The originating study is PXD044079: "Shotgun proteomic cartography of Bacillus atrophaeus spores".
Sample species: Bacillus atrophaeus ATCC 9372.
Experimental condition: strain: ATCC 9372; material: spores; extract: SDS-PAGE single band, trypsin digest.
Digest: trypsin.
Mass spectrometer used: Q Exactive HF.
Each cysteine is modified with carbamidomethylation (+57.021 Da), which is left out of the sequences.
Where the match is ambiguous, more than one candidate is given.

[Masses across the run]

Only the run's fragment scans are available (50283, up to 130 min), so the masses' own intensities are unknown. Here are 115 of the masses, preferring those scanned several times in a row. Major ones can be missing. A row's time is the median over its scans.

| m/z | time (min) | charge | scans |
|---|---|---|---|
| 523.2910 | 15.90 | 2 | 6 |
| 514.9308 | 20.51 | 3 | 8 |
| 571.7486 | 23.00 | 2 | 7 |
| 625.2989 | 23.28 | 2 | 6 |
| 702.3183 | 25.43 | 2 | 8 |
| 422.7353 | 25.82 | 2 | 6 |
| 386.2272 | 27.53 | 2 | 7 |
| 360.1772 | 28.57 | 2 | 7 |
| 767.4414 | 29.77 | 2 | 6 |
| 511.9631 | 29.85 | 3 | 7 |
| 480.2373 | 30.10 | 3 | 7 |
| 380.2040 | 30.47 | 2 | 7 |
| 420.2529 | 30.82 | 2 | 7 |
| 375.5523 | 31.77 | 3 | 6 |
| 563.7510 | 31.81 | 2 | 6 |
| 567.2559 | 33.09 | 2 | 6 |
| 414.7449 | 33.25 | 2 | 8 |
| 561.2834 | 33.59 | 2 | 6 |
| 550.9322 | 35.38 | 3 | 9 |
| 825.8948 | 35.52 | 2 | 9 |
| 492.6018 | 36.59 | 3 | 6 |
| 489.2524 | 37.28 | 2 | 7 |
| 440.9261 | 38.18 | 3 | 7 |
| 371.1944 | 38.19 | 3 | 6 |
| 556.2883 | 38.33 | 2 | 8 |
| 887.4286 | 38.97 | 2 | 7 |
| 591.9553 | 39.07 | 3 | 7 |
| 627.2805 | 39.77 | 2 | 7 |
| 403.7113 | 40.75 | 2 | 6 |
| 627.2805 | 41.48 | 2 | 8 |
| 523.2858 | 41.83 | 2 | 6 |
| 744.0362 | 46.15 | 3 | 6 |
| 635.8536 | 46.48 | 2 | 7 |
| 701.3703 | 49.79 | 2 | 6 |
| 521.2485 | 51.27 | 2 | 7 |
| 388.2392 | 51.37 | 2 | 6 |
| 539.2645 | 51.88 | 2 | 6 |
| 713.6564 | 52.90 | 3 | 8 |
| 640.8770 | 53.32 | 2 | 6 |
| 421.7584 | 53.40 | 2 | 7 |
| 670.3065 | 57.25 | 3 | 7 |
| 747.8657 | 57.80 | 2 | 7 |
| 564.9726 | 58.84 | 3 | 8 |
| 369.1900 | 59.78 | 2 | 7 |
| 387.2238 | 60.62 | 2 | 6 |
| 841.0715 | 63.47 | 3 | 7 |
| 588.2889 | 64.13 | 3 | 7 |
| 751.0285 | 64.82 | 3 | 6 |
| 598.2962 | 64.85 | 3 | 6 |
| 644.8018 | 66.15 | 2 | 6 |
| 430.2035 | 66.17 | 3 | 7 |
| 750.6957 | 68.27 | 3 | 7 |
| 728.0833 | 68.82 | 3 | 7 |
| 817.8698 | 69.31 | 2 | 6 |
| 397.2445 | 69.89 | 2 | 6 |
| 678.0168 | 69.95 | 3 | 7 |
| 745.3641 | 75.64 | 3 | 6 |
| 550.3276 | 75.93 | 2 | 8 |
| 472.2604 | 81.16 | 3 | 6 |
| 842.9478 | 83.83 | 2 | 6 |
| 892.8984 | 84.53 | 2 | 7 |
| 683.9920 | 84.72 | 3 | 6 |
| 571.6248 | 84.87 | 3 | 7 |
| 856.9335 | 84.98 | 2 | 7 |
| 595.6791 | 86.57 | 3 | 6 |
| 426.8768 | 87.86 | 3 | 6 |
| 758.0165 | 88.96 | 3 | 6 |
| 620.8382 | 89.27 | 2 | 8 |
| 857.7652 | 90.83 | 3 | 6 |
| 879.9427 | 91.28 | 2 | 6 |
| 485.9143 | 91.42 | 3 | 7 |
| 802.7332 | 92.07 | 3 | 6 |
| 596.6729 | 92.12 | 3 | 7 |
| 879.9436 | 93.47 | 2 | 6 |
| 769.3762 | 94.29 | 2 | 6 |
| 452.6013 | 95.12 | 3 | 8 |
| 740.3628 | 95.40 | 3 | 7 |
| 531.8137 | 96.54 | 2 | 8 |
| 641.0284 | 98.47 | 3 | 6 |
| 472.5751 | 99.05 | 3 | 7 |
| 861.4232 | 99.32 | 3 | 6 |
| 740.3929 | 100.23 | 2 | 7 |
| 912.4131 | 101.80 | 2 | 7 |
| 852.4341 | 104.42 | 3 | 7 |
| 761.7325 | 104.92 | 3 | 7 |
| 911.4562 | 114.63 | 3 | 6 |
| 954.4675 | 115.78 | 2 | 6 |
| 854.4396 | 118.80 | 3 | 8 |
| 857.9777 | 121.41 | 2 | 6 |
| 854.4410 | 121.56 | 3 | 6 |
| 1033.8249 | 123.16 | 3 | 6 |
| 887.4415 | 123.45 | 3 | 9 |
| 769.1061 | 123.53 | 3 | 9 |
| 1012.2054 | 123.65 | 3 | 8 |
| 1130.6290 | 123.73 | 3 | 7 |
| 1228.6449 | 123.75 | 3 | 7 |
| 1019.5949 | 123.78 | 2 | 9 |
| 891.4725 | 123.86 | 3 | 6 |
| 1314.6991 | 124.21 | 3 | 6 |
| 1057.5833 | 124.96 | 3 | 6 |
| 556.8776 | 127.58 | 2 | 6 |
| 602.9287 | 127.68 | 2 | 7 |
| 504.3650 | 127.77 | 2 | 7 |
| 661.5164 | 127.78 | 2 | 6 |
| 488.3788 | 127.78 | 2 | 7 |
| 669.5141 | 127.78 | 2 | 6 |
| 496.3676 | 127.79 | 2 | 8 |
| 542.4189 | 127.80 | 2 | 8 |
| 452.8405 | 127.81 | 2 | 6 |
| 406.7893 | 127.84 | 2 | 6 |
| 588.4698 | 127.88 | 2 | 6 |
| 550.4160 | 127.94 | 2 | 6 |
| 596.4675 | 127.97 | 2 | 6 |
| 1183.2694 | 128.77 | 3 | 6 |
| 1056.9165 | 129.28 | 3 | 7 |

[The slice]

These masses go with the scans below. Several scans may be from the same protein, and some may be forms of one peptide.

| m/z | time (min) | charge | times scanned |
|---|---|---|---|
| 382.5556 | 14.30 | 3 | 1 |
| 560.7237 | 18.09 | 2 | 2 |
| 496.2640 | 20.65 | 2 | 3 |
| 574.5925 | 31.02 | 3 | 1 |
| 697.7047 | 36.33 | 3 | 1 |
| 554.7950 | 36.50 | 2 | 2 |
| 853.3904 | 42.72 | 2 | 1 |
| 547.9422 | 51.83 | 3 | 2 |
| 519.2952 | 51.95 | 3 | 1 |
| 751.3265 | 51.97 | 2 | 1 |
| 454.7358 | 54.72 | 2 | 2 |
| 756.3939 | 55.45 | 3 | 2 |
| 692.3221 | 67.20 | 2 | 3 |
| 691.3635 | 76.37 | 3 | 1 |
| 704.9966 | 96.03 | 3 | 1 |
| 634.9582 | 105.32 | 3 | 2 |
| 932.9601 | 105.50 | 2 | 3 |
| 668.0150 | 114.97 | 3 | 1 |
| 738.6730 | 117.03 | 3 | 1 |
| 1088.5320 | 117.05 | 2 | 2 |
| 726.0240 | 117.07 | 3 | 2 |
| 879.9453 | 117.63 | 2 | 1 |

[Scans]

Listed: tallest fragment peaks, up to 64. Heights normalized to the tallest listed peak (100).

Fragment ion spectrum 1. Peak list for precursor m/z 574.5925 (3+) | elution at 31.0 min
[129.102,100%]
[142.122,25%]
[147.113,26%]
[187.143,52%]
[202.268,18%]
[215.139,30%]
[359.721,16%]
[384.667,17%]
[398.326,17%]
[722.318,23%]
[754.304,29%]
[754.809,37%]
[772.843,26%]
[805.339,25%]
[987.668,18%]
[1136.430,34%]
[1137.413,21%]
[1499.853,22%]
Top candidate: LTGWKHDDNM(ox)TMEK - 0.30 or LTGWKHDDNMTM(ox)EK - 0.25 or none of these - 0.45
Fragment matches, assuming the first: {"y(1)-H2O": 129.102, "y(1)": 147.113, "a(2)": 187.143, "b(2)": 215.139, "y(9)": 1136.430}

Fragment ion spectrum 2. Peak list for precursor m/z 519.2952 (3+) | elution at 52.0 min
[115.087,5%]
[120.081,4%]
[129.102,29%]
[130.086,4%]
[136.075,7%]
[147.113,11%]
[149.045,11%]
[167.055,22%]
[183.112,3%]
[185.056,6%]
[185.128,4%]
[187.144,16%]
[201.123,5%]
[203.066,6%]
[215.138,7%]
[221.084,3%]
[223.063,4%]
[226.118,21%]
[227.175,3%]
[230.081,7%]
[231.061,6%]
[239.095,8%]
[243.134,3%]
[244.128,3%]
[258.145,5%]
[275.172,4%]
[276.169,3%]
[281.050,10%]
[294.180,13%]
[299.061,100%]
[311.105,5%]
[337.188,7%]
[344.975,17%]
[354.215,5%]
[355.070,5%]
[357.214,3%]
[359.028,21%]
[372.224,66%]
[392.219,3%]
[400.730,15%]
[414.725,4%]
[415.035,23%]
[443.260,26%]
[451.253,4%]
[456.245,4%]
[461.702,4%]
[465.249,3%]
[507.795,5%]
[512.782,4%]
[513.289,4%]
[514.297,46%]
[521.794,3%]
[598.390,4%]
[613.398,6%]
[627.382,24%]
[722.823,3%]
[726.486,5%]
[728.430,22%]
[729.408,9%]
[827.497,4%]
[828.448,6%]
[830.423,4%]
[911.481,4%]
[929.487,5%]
Top candidate: DDKKLEVTLAAPQK - 0.99
Fragment matches: {"y(1)-H2O": 129.102, "y(1)-NH3": 130.086, "y(1)": 147.113, "a(2)": 203.066, "b(2)": 231.061, "b(4)++": 244.128, "y(2)-NH3": 258.145, "y(2)": 275.172, "y(3)-H2O": 354.215, "TLAA internal": 357.214, "y(3)": 372.224, "b(7)++": 414.725, "y(4)": 443.260, "b(8)-H2O++": 456.245, "b(8)++": 465.249, "b(9)-H2O++": 512.782, "parent-H2O+++": 513.289, "y(5)": 514.297, "b(9)++": 521.794, "y(6)": 627.382, "y(7)": 728.430, "y(8)": 827.497, "b(7)": 828.448, "b(8)-H2O": 911.481, "b(8)": 929.487}

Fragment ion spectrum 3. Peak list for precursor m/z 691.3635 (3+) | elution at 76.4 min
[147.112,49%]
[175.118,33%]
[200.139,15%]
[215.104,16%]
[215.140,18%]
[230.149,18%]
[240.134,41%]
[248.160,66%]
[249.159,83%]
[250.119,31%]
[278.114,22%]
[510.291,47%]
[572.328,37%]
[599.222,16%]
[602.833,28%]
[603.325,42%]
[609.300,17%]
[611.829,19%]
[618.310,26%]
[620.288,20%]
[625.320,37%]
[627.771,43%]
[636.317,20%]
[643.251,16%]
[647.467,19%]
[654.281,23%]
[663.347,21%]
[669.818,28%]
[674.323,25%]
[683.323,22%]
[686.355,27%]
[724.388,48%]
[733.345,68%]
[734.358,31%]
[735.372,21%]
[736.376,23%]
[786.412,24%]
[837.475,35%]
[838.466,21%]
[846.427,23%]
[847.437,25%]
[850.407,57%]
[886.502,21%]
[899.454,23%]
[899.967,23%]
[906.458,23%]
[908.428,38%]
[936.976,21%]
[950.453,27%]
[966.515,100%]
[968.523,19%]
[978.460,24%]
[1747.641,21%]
Top candidate: KAFAM(ox)AVDQKEIVDYVTK - 0.99
Fragment matches: {"y(1)": 147.112, "b(2)": 200.139, "VD internal": 215.104, "y(2)-H2O": 230.149, "y(2)": 248.160, "y(4)": 510.291, "y(10)-H2O++": 602.833, "y(10)-NH3++": 603.325, "b(11)-H2O++": 609.300, "y(10)++": 611.829, "b(11)++": 618.310, "y(5)": 625.320, "b(6)": 636.317, "y(6)": 724.388, "b(7)": 735.372, "b(8)-CH4SO": 786.412, "y(7)": 837.475, "b(8)": 850.407, "y(16)++": 936.976, "y(8)": 966.515, "b(9)": 978.460}

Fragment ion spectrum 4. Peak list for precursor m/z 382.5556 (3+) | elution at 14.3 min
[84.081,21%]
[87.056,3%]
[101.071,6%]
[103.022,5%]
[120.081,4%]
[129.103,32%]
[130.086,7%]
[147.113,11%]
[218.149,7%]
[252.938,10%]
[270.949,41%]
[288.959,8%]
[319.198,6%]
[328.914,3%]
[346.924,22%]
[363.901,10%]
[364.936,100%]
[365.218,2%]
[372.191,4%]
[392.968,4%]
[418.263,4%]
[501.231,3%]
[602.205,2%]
Top candidate: GAKDEVKVTAK - 0.99
Fragment matches: {"K-NH3 immonium": 84.081, "a(2)": 101.071, "b(3)-H2O++": 120.081, "y(1)-H2O": 129.103, "y(1)-NH3": 130.086, "y(1)": 147.113, "y(2)": 218.149, "y(3)": 319.198, "b(4)": 372.191, "y(4)": 418.263, "b(5)": 501.231}

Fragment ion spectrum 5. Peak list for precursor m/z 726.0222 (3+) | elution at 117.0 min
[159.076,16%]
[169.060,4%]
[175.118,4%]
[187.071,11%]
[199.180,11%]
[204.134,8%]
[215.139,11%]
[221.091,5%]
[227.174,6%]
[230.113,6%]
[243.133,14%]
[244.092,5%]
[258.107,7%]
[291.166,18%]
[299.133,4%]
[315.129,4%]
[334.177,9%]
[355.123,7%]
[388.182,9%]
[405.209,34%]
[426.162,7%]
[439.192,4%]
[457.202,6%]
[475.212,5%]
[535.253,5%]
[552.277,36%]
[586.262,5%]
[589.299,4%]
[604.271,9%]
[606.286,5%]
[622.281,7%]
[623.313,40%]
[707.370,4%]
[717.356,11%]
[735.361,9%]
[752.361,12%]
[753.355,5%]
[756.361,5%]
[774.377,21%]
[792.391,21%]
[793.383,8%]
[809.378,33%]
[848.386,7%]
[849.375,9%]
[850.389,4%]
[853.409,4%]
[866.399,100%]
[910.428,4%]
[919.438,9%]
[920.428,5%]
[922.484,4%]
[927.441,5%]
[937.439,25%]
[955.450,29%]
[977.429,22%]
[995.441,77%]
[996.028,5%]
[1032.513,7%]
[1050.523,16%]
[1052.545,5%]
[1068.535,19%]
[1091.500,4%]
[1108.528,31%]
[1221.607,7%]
Top candidate: TGASSAFLGYLIEGGEAFNSGK - 0.99
Fragment matches: {"b(2)": 159.076, "EG-H2O internal": 169.060, "EG internal": 187.071, "LI-CO internal": 199.180, "y(2)": 204.134, "IE-CO internal": 215.139, "GY internal": 221.091, "LI internal": 227.174, "b(3)": 230.113, "IE internal": 243.133, "EGG internal": 244.092, "GEA internal": 258.107, "y(3)": 291.166, "b(4)-H2O": 299.133, "GGEA internal": 315.129, "LGY internal": 334.177, "y(4)-NH3": 388.182, "y(4)": 405.209, "b(6)-H2O": 457.202, "b(6)": 475.212, "y(5)-NH3": 535.253, "y(5)": 552.277, "b(7)-H2O": 604.271, "y(6)-NH3": 606.286, "b(7)": 622.281, "y(6)": 623.313, "a(8)": 707.370, "b(8)-H2O": 717.356, "b(8)": 735.361, "y(7)": 752.361, "b(9)-H2O": 774.377, "b(9)": 792.391, "y(8)": 809.378, "y(9)-H2O": 848.386, "y(9)-NH3": 849.375, "y(9)": 866.399, "b(10)-H2O": 937.439, "b(10)": 955.450, "y(10)-H2O": 977.429, "y(10)": 995.441, "b(11)-H2O": 1050.523, "b(11)": 1068.535, "y(11)-NH3": 1091.500, "y(11)": 1108.528, "y(12)": 1221.607}

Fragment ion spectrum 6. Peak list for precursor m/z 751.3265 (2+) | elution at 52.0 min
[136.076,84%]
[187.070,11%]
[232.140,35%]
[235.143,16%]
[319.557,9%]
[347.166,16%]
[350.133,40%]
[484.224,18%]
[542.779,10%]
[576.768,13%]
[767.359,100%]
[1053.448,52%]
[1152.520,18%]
Top candidate: GEYVGNDPWHDGR - 0.99
Fragment matches: {"Y immonium": 136.076, "b(2)": 187.070, "y(2)": 232.140, "y(3)": 347.166, "b(3)": 350.133, "y(4)": 484.224, "y(10)++": 576.768, "y(6)": 767.359, "y(9)": 1053.448, "y(10)": 1152.520}

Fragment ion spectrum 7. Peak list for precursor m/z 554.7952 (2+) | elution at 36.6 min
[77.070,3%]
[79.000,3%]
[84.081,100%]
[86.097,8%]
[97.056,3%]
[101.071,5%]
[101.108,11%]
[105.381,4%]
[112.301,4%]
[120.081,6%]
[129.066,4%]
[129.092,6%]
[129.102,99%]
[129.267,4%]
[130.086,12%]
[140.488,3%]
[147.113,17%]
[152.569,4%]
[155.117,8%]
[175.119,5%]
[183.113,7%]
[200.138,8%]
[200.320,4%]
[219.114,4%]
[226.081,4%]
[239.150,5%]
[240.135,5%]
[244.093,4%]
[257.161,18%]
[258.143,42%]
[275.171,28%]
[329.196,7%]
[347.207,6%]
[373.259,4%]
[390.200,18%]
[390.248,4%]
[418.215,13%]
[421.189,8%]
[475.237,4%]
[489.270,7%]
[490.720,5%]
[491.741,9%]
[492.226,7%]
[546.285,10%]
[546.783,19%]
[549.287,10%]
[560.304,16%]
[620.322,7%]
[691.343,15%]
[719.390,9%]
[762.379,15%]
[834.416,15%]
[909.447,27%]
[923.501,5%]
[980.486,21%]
Top candidate: KAFAMAVDQK - 0.99
Fragment matches: {"K-NH3 immonium": 84.081, "Q immonium": 101.071, "a(1)": 101.108, "F immonium": 120.081, "y(1)-H2O": 129.102, "y(1)-NH3": 130.086, "y(1)": 147.113, "b(2)-NH3": 183.113, "b(2)": 200.138, "AF internal": 219.114, "DQ internal": 244.093, "y(2)-H2O": 257.161, "y(2)-NH3": 258.143, "y(2)": 275.171, "b(3)-H2O": 329.196, "b(3)": 347.207, "y(3)": 390.200, "AFAM internal": 421.189, "y(4)": 489.270, "parent-NH3++": 546.285, "b(5)": 549.287, "y(5)": 560.304, "b(6)": 620.322, "y(6)": 691.343, "b(7)": 719.390, "y(7)": 762.379, "b(8)": 834.416, "y(8)": 909.447, "y(9)": 980.486}

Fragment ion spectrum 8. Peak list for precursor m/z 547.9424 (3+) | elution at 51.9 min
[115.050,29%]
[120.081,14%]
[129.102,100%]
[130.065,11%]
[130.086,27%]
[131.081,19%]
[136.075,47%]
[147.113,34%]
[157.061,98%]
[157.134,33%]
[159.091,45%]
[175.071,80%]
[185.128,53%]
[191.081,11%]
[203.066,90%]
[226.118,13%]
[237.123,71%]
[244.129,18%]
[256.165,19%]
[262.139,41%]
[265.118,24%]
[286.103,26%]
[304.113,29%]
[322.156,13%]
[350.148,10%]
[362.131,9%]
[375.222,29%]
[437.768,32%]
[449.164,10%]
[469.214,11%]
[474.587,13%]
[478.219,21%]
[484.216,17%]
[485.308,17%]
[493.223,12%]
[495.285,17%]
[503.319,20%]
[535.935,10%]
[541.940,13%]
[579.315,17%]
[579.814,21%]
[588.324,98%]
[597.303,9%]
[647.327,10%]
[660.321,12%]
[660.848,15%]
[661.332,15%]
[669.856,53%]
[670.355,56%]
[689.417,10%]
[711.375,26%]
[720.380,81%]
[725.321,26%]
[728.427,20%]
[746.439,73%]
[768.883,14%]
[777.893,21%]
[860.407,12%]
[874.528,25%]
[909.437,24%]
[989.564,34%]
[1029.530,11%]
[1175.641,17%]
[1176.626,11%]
Top candidate: SDTYWDKGSVKLDK - 0.99
Fragment matches: {"y(1)-H2O": 129.102, "y(1)-NH3": 130.086, "Y immonium": 136.075, "y(1)": 147.113, "W immonium": 159.091, "a(2)": 175.071, "b(2)": 203.066, "TY-CO internal": 237.123, "y(2)-H2O": 244.129, "y(2)": 262.139, "TY internal": 265.118, "b(3)-H2O": 286.103, "b(3)": 304.113, "YW-CO internal": 322.156, "YW internal": 350.148, "y(3)": 375.222, "y(8)++": 437.768, "b(4)-H2O": 449.164, "y(4)-H2O": 485.308, "y(9)++": 495.285, "y(4)": 503.319, "parent-H2O+++": 541.940, "y(10)-H2O++": 579.315, "y(10)-NH3++": 579.814, "y(10)++": 588.324, "y(11)-H2O++": 660.848, "y(11)++": 669.856, "y(11)++ 13C": 670.355, "y(6)": 689.417, "y(12)-H2O++": 711.375, "y(12)++": 720.380, "y(7)-H2O": 728.427, "y(7)": 746.439, "y(13)-H2O++": 768.883, "y(13)++": 777.893, "y(8)": 874.528, "y(9)": 989.564, "y(10)": 1175.641}

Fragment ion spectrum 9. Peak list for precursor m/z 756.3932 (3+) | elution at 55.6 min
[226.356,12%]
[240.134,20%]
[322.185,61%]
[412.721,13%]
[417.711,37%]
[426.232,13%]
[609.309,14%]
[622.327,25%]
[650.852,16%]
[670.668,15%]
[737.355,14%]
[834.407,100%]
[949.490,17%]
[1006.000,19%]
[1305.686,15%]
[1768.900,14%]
Top candidate: EKPAHAFVSPGLAQPDGKDFR - 0.90
Fragment matches: {"b(2)-H2O": 240.134, "y(2)": 322.185, "y(7)++": 417.711, "b(4)": 426.232, "y(5)": 622.327, "y(6)": 737.355, "y(7)": 834.407, "b(9)-H2O": 949.490, "b(13)": 1305.686}

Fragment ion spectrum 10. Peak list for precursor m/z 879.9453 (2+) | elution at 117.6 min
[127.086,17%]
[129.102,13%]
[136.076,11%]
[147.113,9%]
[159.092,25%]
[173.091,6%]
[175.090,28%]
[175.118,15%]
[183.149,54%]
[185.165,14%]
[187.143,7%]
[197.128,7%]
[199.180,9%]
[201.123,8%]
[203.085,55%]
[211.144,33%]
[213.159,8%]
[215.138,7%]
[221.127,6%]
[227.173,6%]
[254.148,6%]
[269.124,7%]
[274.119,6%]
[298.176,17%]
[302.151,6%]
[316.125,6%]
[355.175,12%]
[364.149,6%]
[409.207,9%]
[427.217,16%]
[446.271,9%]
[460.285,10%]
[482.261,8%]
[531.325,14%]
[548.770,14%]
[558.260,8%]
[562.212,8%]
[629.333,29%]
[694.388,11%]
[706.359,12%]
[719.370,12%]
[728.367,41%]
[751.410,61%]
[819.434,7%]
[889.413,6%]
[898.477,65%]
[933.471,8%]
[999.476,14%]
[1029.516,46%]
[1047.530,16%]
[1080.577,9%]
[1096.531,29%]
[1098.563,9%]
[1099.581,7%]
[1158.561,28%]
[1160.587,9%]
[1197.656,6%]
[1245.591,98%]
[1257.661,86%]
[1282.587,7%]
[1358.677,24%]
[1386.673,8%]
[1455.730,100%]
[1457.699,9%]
Top candidate: VSWEPLNNLMEGLTR - 0.99
Fragment matches: {"W immonium": 159.092, "y(1)": 175.118, "b(3)-H2O": 355.175, "y(4)": 446.271, "y(11)++": 629.333, "y(6)": 706.359, "y(7)": 819.434, "y(8)": 933.471, "y(9)-H2O": 1029.516, "y(9)": 1047.530, "y(10)": 1160.587, "y(11)": 1257.661}
Likely co-fragmented peptide: AMVPLSEMFGYATALR (2+), giving b(2) 203.085, b(3) 302.151, y(4) 460.285, y(5) 531.325, y(6) 694.388, b(7) 728.367, y(7) 751.410, y(8) 898.477, y(10) 1158.561, y(11) 1245.591, y(12) 1358.677, y(13) 1455.730

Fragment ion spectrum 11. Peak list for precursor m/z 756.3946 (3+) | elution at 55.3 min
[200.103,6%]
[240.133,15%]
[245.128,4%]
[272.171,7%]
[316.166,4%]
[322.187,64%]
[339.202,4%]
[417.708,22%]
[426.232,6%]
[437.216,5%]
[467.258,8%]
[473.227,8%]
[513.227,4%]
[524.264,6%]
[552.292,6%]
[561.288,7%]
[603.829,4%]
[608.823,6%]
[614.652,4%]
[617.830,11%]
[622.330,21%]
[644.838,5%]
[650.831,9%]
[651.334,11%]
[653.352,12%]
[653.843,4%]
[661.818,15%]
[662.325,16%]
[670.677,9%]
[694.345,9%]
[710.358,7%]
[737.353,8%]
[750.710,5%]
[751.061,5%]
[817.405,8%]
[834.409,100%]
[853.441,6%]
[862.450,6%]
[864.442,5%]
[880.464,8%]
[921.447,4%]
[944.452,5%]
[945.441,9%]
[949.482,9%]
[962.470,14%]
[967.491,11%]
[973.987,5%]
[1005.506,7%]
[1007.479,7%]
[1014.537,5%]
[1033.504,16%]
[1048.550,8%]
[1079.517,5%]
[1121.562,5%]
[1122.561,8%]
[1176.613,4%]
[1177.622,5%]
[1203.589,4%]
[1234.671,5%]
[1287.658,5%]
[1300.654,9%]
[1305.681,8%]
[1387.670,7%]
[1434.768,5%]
Same precursor as scan 9 and at about the same time. Shared peaks include that scan's b(4), b(13), y(2), y(5), y(6), y(7) and y(7)++.
Top candidate: EKPAHAFVSPGLAQPDGKDFR - 0.90
Fragment matches: {"AQ internal": 200.103, "b(2)-H2O": 240.133, "y(2)": 322.187, "PGLA internal": 339.202, "y(7)++": 417.708, "b(4)": 426.232, "y(3)": 437.216, "PGLAQ internal": 467.258, "y(8)-NH3++": 473.227, "PDGKD internal": 513.227, "b(10)-NH3++": 524.264, "b(11)-H2O++": 552.292, "b(11)++": 561.288, "b(12)-H2O++": 608.823, "b(12)++": 617.830, "y(5)": 622.330, "b(13)-NH3++": 644.838, "y(12)++": 650.831, "y(12)++ 13C": 651.334, "b(13)++": 653.352, "y(19)+++": 670.677, "y(13)++": 694.345, "y(6)": 737.353, "parent-NH3+++": 750.710, "y(15)++": 817.405, "y(7)": 834.409, "b(8)-H2O": 862.450, "b(8)": 880.464, "y(17)++": 921.447, "y(8)-H2O": 944.452, "y(8)-NH3": 945.441, "b(9)-H2O": 949.482, "y(8)": 962.470, "b(9)": 967.491, "y(19)++": 1005.506, "y(9)": 1033.504, "b(11)": 1121.562, "y(11)": 1203.589, "b(12)": 1234.671, "b(13)-H2O": 1287.658, "y(12)": 1300.654, "b(13)": 1305.681, "y(13)": 1387.670}

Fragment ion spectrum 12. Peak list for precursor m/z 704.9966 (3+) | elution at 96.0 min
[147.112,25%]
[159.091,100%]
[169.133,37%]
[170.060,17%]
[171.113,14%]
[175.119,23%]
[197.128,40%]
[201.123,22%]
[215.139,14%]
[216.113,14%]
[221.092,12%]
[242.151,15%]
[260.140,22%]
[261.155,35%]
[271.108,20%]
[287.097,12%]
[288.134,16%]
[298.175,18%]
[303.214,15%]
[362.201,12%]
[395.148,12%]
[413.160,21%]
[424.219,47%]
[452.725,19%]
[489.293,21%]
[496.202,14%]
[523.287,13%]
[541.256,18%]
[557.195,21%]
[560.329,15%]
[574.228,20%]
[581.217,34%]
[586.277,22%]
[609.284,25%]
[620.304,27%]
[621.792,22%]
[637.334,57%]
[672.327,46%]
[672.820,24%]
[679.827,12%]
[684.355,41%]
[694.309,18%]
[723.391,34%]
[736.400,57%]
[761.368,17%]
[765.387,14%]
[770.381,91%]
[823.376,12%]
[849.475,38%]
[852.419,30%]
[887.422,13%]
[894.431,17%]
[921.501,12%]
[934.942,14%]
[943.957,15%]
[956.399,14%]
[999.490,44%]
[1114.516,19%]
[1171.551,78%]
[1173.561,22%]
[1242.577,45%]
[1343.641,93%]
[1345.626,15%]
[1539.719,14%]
Top candidate: WTNGDPVTAGDFEYAWKR - 0.99
Fragment matches: {"W immonium": 159.091, "PV-CO internal": 169.133, "y(1)": 175.119, "PV internal": 197.128, "VT internal": 201.123, "a(2)": 260.140, "NGD internal": 287.097, "b(2)": 288.134, "PVT internal": 298.175, "y(2)": 303.214, "y(5)++": 362.201, "y(3)": 489.293, "b(5)-NH3": 557.195, "y(4)": 560.329, "b(5)": 574.228, "y(9)++": 586.277, "y(16)+++": 609.284, "y(10)++": 621.792, "y(11)++": 672.327, "y(5)": 723.391, "y(13)-H2O++": 761.368, "y(13)++": 770.381, "y(7)": 999.490, "y(8)": 1114.516, "y(9)": 1171.551, "y(10)": 1242.577, "y(11)": 1343.641}

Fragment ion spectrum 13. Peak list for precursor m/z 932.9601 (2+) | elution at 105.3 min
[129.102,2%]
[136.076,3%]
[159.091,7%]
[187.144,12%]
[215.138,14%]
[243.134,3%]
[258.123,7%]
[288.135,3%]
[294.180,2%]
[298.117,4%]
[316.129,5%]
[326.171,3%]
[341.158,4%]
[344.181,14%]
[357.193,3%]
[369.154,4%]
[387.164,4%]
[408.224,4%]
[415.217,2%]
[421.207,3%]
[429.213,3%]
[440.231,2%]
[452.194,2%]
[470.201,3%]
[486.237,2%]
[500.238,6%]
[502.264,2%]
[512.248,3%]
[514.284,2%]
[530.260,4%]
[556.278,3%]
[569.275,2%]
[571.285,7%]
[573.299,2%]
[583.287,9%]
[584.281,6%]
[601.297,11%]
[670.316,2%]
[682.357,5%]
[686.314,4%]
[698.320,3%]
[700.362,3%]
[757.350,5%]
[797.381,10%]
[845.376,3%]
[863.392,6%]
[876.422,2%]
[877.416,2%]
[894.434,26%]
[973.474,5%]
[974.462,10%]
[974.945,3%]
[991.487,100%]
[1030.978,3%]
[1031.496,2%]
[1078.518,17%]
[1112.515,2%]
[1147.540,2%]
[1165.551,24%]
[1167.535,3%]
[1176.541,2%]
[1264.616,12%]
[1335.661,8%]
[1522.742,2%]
Top candidate: TLEWAVSSPPPEYNFK - 0.99
Fragment matches: {"y(1)-H2O": 129.102, "Y immonium": 136.076, "W immonium": 159.091, "a(2)": 187.144, "b(2)": 215.138, "LE internal": 243.134, "WA internal": 258.123, "EW-CO internal": 288.135, "y(2)": 294.180, "EW-H2O internal": 298.117, "EW internal": 316.129, "b(3)-H2O": 326.171, "b(3)": 344.181, "WAV internal": 357.193, "EWA-H2O internal": 369.154, "EWA internal": 387.164, "y(3)": 408.224, "PPPE internal": 421.207, "LEW internal": 429.213, "EWAV internal": 486.237, "a(4)": 502.264, "b(4)-H2O": 512.248, "b(4)": 530.260, "y(4)": 571.285, "a(5)": 573.299, "b(5)": 601.297, "b(6)-H2O": 682.357, "b(6)": 700.362, "y(6)": 797.381, "y(7)-H2O": 876.422, "y(7)": 894.434, "y(8)-H2O": 973.474, "y(8)-NH3": 974.462, "y(8)": 991.487, "y(9)": 1078.518, "y(10)-H2O": 1147.540, "y(10)": 1165.551, "y(11)": 1264.616, "y(12)": 1335.661}

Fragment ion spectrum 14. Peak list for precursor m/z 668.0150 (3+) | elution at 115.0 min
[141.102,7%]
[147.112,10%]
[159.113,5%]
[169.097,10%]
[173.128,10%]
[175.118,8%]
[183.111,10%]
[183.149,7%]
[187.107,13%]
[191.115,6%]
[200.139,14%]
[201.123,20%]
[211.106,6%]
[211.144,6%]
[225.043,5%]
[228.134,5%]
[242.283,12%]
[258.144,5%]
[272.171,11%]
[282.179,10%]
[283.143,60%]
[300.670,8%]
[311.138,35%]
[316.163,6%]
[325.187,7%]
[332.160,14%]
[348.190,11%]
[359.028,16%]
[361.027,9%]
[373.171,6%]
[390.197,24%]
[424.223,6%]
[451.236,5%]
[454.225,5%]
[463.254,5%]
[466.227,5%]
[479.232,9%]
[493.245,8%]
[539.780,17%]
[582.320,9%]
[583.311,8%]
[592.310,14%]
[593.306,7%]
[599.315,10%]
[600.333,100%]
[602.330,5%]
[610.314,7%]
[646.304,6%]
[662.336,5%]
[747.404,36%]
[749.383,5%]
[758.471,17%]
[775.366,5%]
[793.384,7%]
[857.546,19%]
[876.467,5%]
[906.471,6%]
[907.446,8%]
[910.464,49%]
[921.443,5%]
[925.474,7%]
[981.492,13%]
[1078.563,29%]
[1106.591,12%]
Top candidate: YFLSVISNPAYFPINEK - 0.99
Fragment matches: {"PA-CO internal": 141.102, "y(1)": 147.112, "SV-CO internal": 159.113, "PA internal": 169.097, "PI-CO internal": 183.149, "SV internal": 187.107, "IN-CO internal": 200.139, "PI internal": 211.144, "IN internal": 228.134, "y(2)-H2O": 258.144, "a(2)": 283.143, "y(5)++": 300.670, "b(2)": 311.138, "PIN internal": 325.187, "PAY internal": 332.160, "y(3)-NH3": 373.171, "y(3)": 390.197, "b(3)": 424.223, "PINE internal": 454.225, "b(4)-H2O": 493.245, "y(9)++": 539.780, "y(5)-H2O": 582.320, "y(5)-NH3": 583.311, "b(5)-H2O": 592.310, "y(5)": 600.333, "parent-NH3+++": 662.336, "y(6)": 747.404, "b(8)-H2O": 906.471, "b(8)-NH3": 907.446, "y(7)": 910.464, "y(8)": 981.492, "y(9)": 1078.563}
Likely co-fragmented peptide: SLFMVGGIGLTLK (2+), giving b(2) 201.123, b(3) 348.190, b(4) 479.232, y(8) 758.471, y(9) 857.546

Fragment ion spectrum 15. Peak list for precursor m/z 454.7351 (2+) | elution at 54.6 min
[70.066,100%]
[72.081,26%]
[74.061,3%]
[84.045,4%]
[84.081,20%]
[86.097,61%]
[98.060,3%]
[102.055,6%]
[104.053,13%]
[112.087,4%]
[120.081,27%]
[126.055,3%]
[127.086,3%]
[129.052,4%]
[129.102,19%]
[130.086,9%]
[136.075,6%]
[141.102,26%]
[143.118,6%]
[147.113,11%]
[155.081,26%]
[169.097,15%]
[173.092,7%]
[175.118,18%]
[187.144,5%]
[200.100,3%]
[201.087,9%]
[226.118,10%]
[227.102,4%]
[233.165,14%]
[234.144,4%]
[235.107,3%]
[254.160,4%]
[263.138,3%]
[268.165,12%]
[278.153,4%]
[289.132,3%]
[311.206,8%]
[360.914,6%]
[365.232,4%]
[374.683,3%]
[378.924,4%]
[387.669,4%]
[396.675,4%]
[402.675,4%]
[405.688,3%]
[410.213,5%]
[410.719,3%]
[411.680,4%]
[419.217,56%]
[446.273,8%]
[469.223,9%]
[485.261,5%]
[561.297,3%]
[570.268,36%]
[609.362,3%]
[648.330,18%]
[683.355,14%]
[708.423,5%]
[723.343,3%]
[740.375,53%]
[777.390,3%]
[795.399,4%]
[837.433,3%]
Top candidate: APGLTYMR - 0.99
Fragment matches: {"P immonium": 70.066, "T immonium": 74.061, "L/I immonium": 86.097, "M immonium": 104.053, "R-NH3 immonium": 112.087, "PG-CO internal": 127.086, "Y immonium": 136.075, "a(2)": 141.102, "PG internal": 155.081, "b(2)": 169.097, "y(1)": 175.118, "b(3)": 226.118, "PGL internal": 268.165, "y(2)-NH3": 289.132, "y(7)-H2O++": 410.213, "y(7)++": 419.217, "y(3)": 469.223, "y(4)": 570.268, "y(5)": 683.355, "y(6)-NH3": 723.343, "y(6)": 740.375, "y(7)": 837.433}
Likely co-fragmented peptide: LFSDVATR (2+), giving y(4) 446.273, y(5) 561.297, y(6) 648.330, y(7) 795.399

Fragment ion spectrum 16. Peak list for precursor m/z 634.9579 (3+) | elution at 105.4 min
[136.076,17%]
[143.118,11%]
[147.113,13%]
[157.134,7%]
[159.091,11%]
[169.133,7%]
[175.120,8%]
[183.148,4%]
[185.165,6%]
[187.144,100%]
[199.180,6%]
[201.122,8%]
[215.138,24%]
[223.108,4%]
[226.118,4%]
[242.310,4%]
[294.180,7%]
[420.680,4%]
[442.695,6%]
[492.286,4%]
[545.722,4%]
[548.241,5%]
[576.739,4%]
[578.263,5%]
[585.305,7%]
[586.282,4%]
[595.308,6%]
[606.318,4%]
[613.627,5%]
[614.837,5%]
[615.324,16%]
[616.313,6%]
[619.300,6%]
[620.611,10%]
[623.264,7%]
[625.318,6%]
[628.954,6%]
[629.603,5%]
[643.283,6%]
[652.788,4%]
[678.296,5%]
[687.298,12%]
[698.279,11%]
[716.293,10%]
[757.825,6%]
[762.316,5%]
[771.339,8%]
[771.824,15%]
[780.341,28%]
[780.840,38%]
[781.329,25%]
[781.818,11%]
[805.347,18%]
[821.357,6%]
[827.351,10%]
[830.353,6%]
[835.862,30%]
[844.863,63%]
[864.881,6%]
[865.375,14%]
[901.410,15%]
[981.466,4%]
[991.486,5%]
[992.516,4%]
Top candidate: not identified

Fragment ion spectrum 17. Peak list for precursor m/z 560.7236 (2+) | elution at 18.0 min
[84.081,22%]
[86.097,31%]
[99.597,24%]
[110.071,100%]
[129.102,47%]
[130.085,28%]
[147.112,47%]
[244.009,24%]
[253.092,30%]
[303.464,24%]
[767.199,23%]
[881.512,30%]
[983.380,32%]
Top candidate: HDDNMTMEK - 0.90
Fragment matches: {"K-NH3 immonium": 84.081, "H immonium": 110.071, "y(1)-H2O": 129.102, "y(1)-NH3": 130.085, "y(1)": 147.112, "b(2)": 253.092, "y(8)": 983.380}

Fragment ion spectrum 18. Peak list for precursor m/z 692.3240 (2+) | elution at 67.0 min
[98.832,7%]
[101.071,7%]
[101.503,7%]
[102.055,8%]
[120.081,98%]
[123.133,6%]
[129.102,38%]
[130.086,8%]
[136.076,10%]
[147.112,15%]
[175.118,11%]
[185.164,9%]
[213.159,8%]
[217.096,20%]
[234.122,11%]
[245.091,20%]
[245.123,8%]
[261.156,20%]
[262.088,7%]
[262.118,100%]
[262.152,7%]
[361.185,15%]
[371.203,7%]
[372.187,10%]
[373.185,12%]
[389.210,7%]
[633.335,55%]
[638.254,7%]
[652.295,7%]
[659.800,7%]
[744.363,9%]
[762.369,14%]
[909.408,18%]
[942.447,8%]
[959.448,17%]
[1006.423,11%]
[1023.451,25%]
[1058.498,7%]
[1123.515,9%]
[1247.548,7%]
Top candidate: FNVNM(ox)EPFQNK - 0.99
Fragment matches: {"Q immonium": 101.071, "E immonium": 102.055, "F immonium": 120.081, "y(1)-H2O": 129.102, "y(1)-NH3": 130.086, "y(1)": 147.112, "a(2)": 234.122, "b(2)-NH3": 245.091, "y(2)": 261.156, "b(2)": 262.118, "b(3)": 361.185, "y(3)-H2O": 371.203, "y(3)-NH3": 372.187, "PFQ internal": 373.185, "y(3)": 389.210, "y(5)": 633.335, "y(6)-H2O": 744.363, "y(6)": 762.369, "y(7)": 909.408, "y(8)-CH4SO": 959.448, "y(8)-NH3": 1006.423, "y(8)": 1023.451}

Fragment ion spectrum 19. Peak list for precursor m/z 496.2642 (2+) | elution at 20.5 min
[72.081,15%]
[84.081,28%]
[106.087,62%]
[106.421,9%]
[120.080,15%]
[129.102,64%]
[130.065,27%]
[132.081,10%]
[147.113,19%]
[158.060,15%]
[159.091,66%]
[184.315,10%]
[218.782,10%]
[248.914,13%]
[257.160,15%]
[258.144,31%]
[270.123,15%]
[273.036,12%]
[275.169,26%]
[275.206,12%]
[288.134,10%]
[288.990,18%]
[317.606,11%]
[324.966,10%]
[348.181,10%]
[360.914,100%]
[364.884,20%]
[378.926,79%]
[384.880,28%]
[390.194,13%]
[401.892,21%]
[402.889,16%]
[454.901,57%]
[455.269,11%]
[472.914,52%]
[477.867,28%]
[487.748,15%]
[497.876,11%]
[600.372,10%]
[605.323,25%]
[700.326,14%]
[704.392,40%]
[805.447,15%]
Top candidate: WTVSKDQK - 0.99
Fragment matches: {"V immonium": 72.081, "K-NH3 immonium": 84.081, "y(1)-H2O": 129.102, "y(1)": 147.113, "W immonium": 159.091, "y(2)-H2O": 257.160, "y(2)-NH3": 258.144, "b(2)-H2O": 270.123, "y(2)": 275.169, "b(2)": 288.134, "y(3)": 390.194, "parent-NH3++": 487.748, "y(5)": 605.323, "b(6)-NH3": 700.326, "y(6)": 704.392, "y(7)": 805.447}

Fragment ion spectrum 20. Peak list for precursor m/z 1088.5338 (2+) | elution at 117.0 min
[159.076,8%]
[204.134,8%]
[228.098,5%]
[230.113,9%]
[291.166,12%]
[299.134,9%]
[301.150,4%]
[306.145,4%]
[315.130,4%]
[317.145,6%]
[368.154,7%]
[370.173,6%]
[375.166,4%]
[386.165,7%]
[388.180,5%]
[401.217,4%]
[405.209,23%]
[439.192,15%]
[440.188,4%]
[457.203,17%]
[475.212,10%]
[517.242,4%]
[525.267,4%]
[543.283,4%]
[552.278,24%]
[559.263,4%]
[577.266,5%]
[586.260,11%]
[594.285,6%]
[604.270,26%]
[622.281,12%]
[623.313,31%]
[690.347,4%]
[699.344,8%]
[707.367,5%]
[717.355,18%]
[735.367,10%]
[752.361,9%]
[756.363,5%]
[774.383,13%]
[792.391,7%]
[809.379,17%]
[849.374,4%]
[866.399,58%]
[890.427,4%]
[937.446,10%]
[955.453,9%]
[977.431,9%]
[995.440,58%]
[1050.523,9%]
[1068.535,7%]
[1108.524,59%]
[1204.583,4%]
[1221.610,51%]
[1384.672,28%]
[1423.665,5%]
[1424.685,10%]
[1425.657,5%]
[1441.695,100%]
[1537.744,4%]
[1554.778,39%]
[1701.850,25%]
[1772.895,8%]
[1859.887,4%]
Same neutral mass as scan 5, at another charge and at about the same time. Recurring here: that scan's y(5), y(6), y(7), y(8), y(9), y(10), y(11) and y(12).
Top candidate: TGASSAFLGYLIEGGEAFNSGK - 0.99
Fragment matches: {"b(2)": 159.076, "y(2)": 204.134, "b(3)": 230.113, "y(3)": 291.166, "b(4)-H2O": 299.134, "SAF internal": 306.145, "GGEA internal": 315.130, "b(4)": 317.145, "b(5)-H2O": 386.165, "y(4)-NH3": 388.180, "y(4)": 405.209, "b(6)-H2O": 457.203, "b(6)": 475.212, "y(5)": 552.278, "a(7)": 594.285, "b(7)-H2O": 604.270, "b(7)": 622.281, "y(6)": 623.313, "a(8)": 707.367, "b(8)-H2O": 717.355, "b(8)": 735.367, "y(7)": 752.361, "b(9)-H2O": 774.383, "b(9)": 792.391, "y(8)": 809.379, "y(9)-NH3": 849.374, "y(9)": 866.399, "b(10)-H2O": 937.446, "b(10)": 955.453, "y(10)-H2O": 977.431, "y(10)": 995.440, "b(11)-H2O": 1050.523, "b(11)": 1068.535, "y(11)": 1108.524, "y(12)-NH3": 1204.583, "y(12)": 1221.610, "y(13)": 1384.672, "y(14)": 1441.695, "y(15)-NH3": 1537.744, "y(15)": 1554.778, "y(16)": 1701.850, "y(17)": 1772.895}

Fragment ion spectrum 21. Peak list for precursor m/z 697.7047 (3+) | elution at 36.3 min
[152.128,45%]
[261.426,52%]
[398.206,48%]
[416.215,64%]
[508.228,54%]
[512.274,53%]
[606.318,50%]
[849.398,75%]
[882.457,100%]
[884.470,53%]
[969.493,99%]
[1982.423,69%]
Top candidate: NKEKPAHAFVSPGLAQPDGK - 0.60 or none of these - 0.40
Fragment matches: {"y(4)-H2O": 398.206, "y(4)": 416.215, "b(9)++": 512.274, "y(9)": 882.457, "y(10)": 969.493}

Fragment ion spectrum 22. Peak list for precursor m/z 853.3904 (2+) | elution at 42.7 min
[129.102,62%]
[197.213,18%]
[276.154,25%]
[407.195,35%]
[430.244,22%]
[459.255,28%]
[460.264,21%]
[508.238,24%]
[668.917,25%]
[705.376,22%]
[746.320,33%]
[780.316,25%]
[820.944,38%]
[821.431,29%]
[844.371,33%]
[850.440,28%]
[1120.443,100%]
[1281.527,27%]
Top candidate: LTGWKHDDNMTMEK - 0.90
Fragment matches: {"y(1)-H2O": 129.102, "y(2)": 276.154, "y(3)": 407.195, "y(4)": 508.238, "b(6)-H2O": 705.376, "y(12)++": 746.320, "y(9)": 1120.443}

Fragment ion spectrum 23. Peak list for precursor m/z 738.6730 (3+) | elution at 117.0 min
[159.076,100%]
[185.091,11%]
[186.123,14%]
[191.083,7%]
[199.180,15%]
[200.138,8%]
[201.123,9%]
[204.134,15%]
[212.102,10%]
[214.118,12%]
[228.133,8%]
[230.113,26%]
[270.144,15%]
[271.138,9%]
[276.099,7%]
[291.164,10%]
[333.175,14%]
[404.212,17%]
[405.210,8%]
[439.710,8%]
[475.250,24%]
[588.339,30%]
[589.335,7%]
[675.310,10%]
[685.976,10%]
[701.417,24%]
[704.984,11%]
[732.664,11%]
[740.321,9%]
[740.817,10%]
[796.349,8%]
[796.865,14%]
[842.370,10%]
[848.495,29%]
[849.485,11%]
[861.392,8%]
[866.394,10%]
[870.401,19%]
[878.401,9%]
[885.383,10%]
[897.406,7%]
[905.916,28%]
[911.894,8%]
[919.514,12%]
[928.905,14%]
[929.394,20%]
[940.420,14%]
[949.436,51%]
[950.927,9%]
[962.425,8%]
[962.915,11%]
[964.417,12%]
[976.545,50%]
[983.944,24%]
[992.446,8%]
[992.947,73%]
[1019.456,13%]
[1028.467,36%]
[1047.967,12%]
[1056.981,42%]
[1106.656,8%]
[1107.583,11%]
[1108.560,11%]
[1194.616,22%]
Compared with scan 20, the neutral mass is about 37.94 Da heavier. Shared peaks include that scan's b(2), b(3), y(2), y(3), y(4) and y(9).
Top candidate: TGASSAFLGYLIEGGEAFNSGK with a calcium ion in place of two protons (+37.947 Da) (unlocalised) - 0.90
Fragment matches: {"b(2)": 159.076, "y(2)-H2O": 186.123, "y(2)": 204.134, "b(3)-H2O": 212.102, "b(3)": 230.113, "y(3)": 291.164, "y(4)": 405.210, "y(20)+++": 685.976, "y(21)+++": 704.984, "parent-H2O+++": 732.664, "y(14)++": 740.321, "y(14)++ 13C": 740.817, "y(15)++": 796.865, "y(16)-H2O++": 861.392, "y(9)": 866.394, "y(16)++": 870.401, "y(17)-NH3++": 897.406, "y(17)++": 905.916, "y(18)-H2O++": 940.420, "y(18)++": 949.436, "y(19)-H2O++": 983.944, "y(19)++": 992.947, "y(20)-H2O++": 1019.456, "y(20)++": 1028.467, "y(21)-H2O++": 1047.967, "y(21)++": 1056.981}

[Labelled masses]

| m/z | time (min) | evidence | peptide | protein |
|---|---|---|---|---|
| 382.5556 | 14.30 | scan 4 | GAKDEVKVTAK | Dipeptide ABC transporter (Dipeptide-binding lipoprotein) (A0ABM5LVM4) |
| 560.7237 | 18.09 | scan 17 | HDDNMTMEK | Dipeptide ABC transporter (Dipeptide-binding lipoprotein) (A0ABM5LVM4) |
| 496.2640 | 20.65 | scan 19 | WTVSKDQK | Dipeptide ABC transporter (Dipeptide-binding lipoprotein) (A0ABM5LVM4) |
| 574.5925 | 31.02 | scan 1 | LTGWKHDDNM(ox)TMEK (only a guess) | Dipeptide ABC transporter (Dipeptide-binding lipoprotein) (A0ABM5LVM4), if the peptide is right |
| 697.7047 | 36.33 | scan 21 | NKEKPAHAFVSPGLAQPDGK (uncertain) | Dipeptide ABC transporter (Dipeptide-binding lipoprotein) (A0ABM5LVM4), if the peptide is right |
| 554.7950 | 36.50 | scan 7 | KAFAMAVDQK | Dipeptide ABC transporter (Dipeptide-binding lipoprotein) (A0ABM5LVM4) |
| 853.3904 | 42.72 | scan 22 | LTGWKHDDNMTMEK | Dipeptide ABC transporter (Dipeptide-binding lipoprotein) (A0ABM5LVM4) |
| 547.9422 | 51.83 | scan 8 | SDTYWDKGSVKLDK | Dipeptide ABC transporter (Dipeptide-binding lipoprotein) (A0ABM5LVM4) |
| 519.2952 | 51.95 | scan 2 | DDKKLEVTLAAPQK | Dipeptide ABC transporter (Dipeptide-binding lipoprotein) (A0ABM5LVM4) |
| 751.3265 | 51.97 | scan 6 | GEYVGNDPWHDGR | Cytochrome c oxidase subunit 1 (A0ABM5LW67) |
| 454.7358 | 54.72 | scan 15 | APGLTYMR | Cytochrome c oxidase subunit 1 (A0ABM5LW67) |
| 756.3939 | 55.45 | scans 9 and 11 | EKPAHAFVSPGLAQPDGKDFR | Dipeptide ABC transporter (Dipeptide-binding lipoprotein) (A0ABM5LVM4) |
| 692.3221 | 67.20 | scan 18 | FNVNM(ox)EPFQNK | Dipeptide ABC transporter (Dipeptide-binding lipoprotein) (A0ABM5LVM4) |
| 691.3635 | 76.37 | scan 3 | KAFAM(ox)AVDQKEIVDYVTK | Dipeptide ABC transporter (Dipeptide-binding lipoprotein) (A0ABM5LVM4) |
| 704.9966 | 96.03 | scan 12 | WTNGDPVTAGDFEYAWKR | Dipeptide ABC transporter (Dipeptide-binding lipoprotein) (A0ABM5LVM4) |
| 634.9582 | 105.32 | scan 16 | unlabelled | - |
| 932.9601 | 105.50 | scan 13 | TLEWAVSSPPPEYNFK | Cytochrome c oxidase subunit 1 (A0ABM5LW67) |
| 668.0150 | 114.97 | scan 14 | YFLSVISNPAYFPINEK | Dipeptide ABC transporter (Dipeptide-binding lipoprotein) (A0ABM5LVM4) |
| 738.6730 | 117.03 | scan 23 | TGASSAFLGYLIEGGEAFNSGK and a calcium ion in place of two protons (+37.947 Da), position not fixed by the fragments | Dipeptide ABC transporter (Dipeptide-binding lipoprotein) (A0ABM5LVM4) |
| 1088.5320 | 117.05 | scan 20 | TGASSAFLGYLIEGGEAFNSGK | Dipeptide ABC transporter (Dipeptide-binding lipoprotein) (A0ABM5LVM4) |
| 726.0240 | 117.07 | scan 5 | TGASSAFLGYLIEGGEAFNSGK | Dipeptide ABC transporter (Dipeptide-binding lipoprotein) (A0ABM5LVM4) |
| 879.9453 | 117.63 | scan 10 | VSWEPLNNLMEGLTR | Dipeptide ABC transporter (Dipeptide-binding lipoprotein) (A0ABM5LVM4) |

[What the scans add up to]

- Scans 2, 3, 4, 5, 7, 8, 9, 10, 11, 12, 14, 17, 18, 19, 20, 22 and 23: 14 peptides of Dipeptide ABC transporter (Dipeptide-binding lipoprotein) (BATR1942_04165, A0ABM5LVM4). These scans cover residues 64-78, 93-100, 112-129, 135-198, 221-248, 301-311, 315-332 and 335-355 of its 541 residues. Scans 1 and 21 may belong here too.
- Scans 6, 13 and 15: 3 peptides of Cytochrome c oxidase subunit 1 (BATR1942_05225, A0ABM5LW67). These scans cover residues 182-189 and 489-517 of its 622 residues.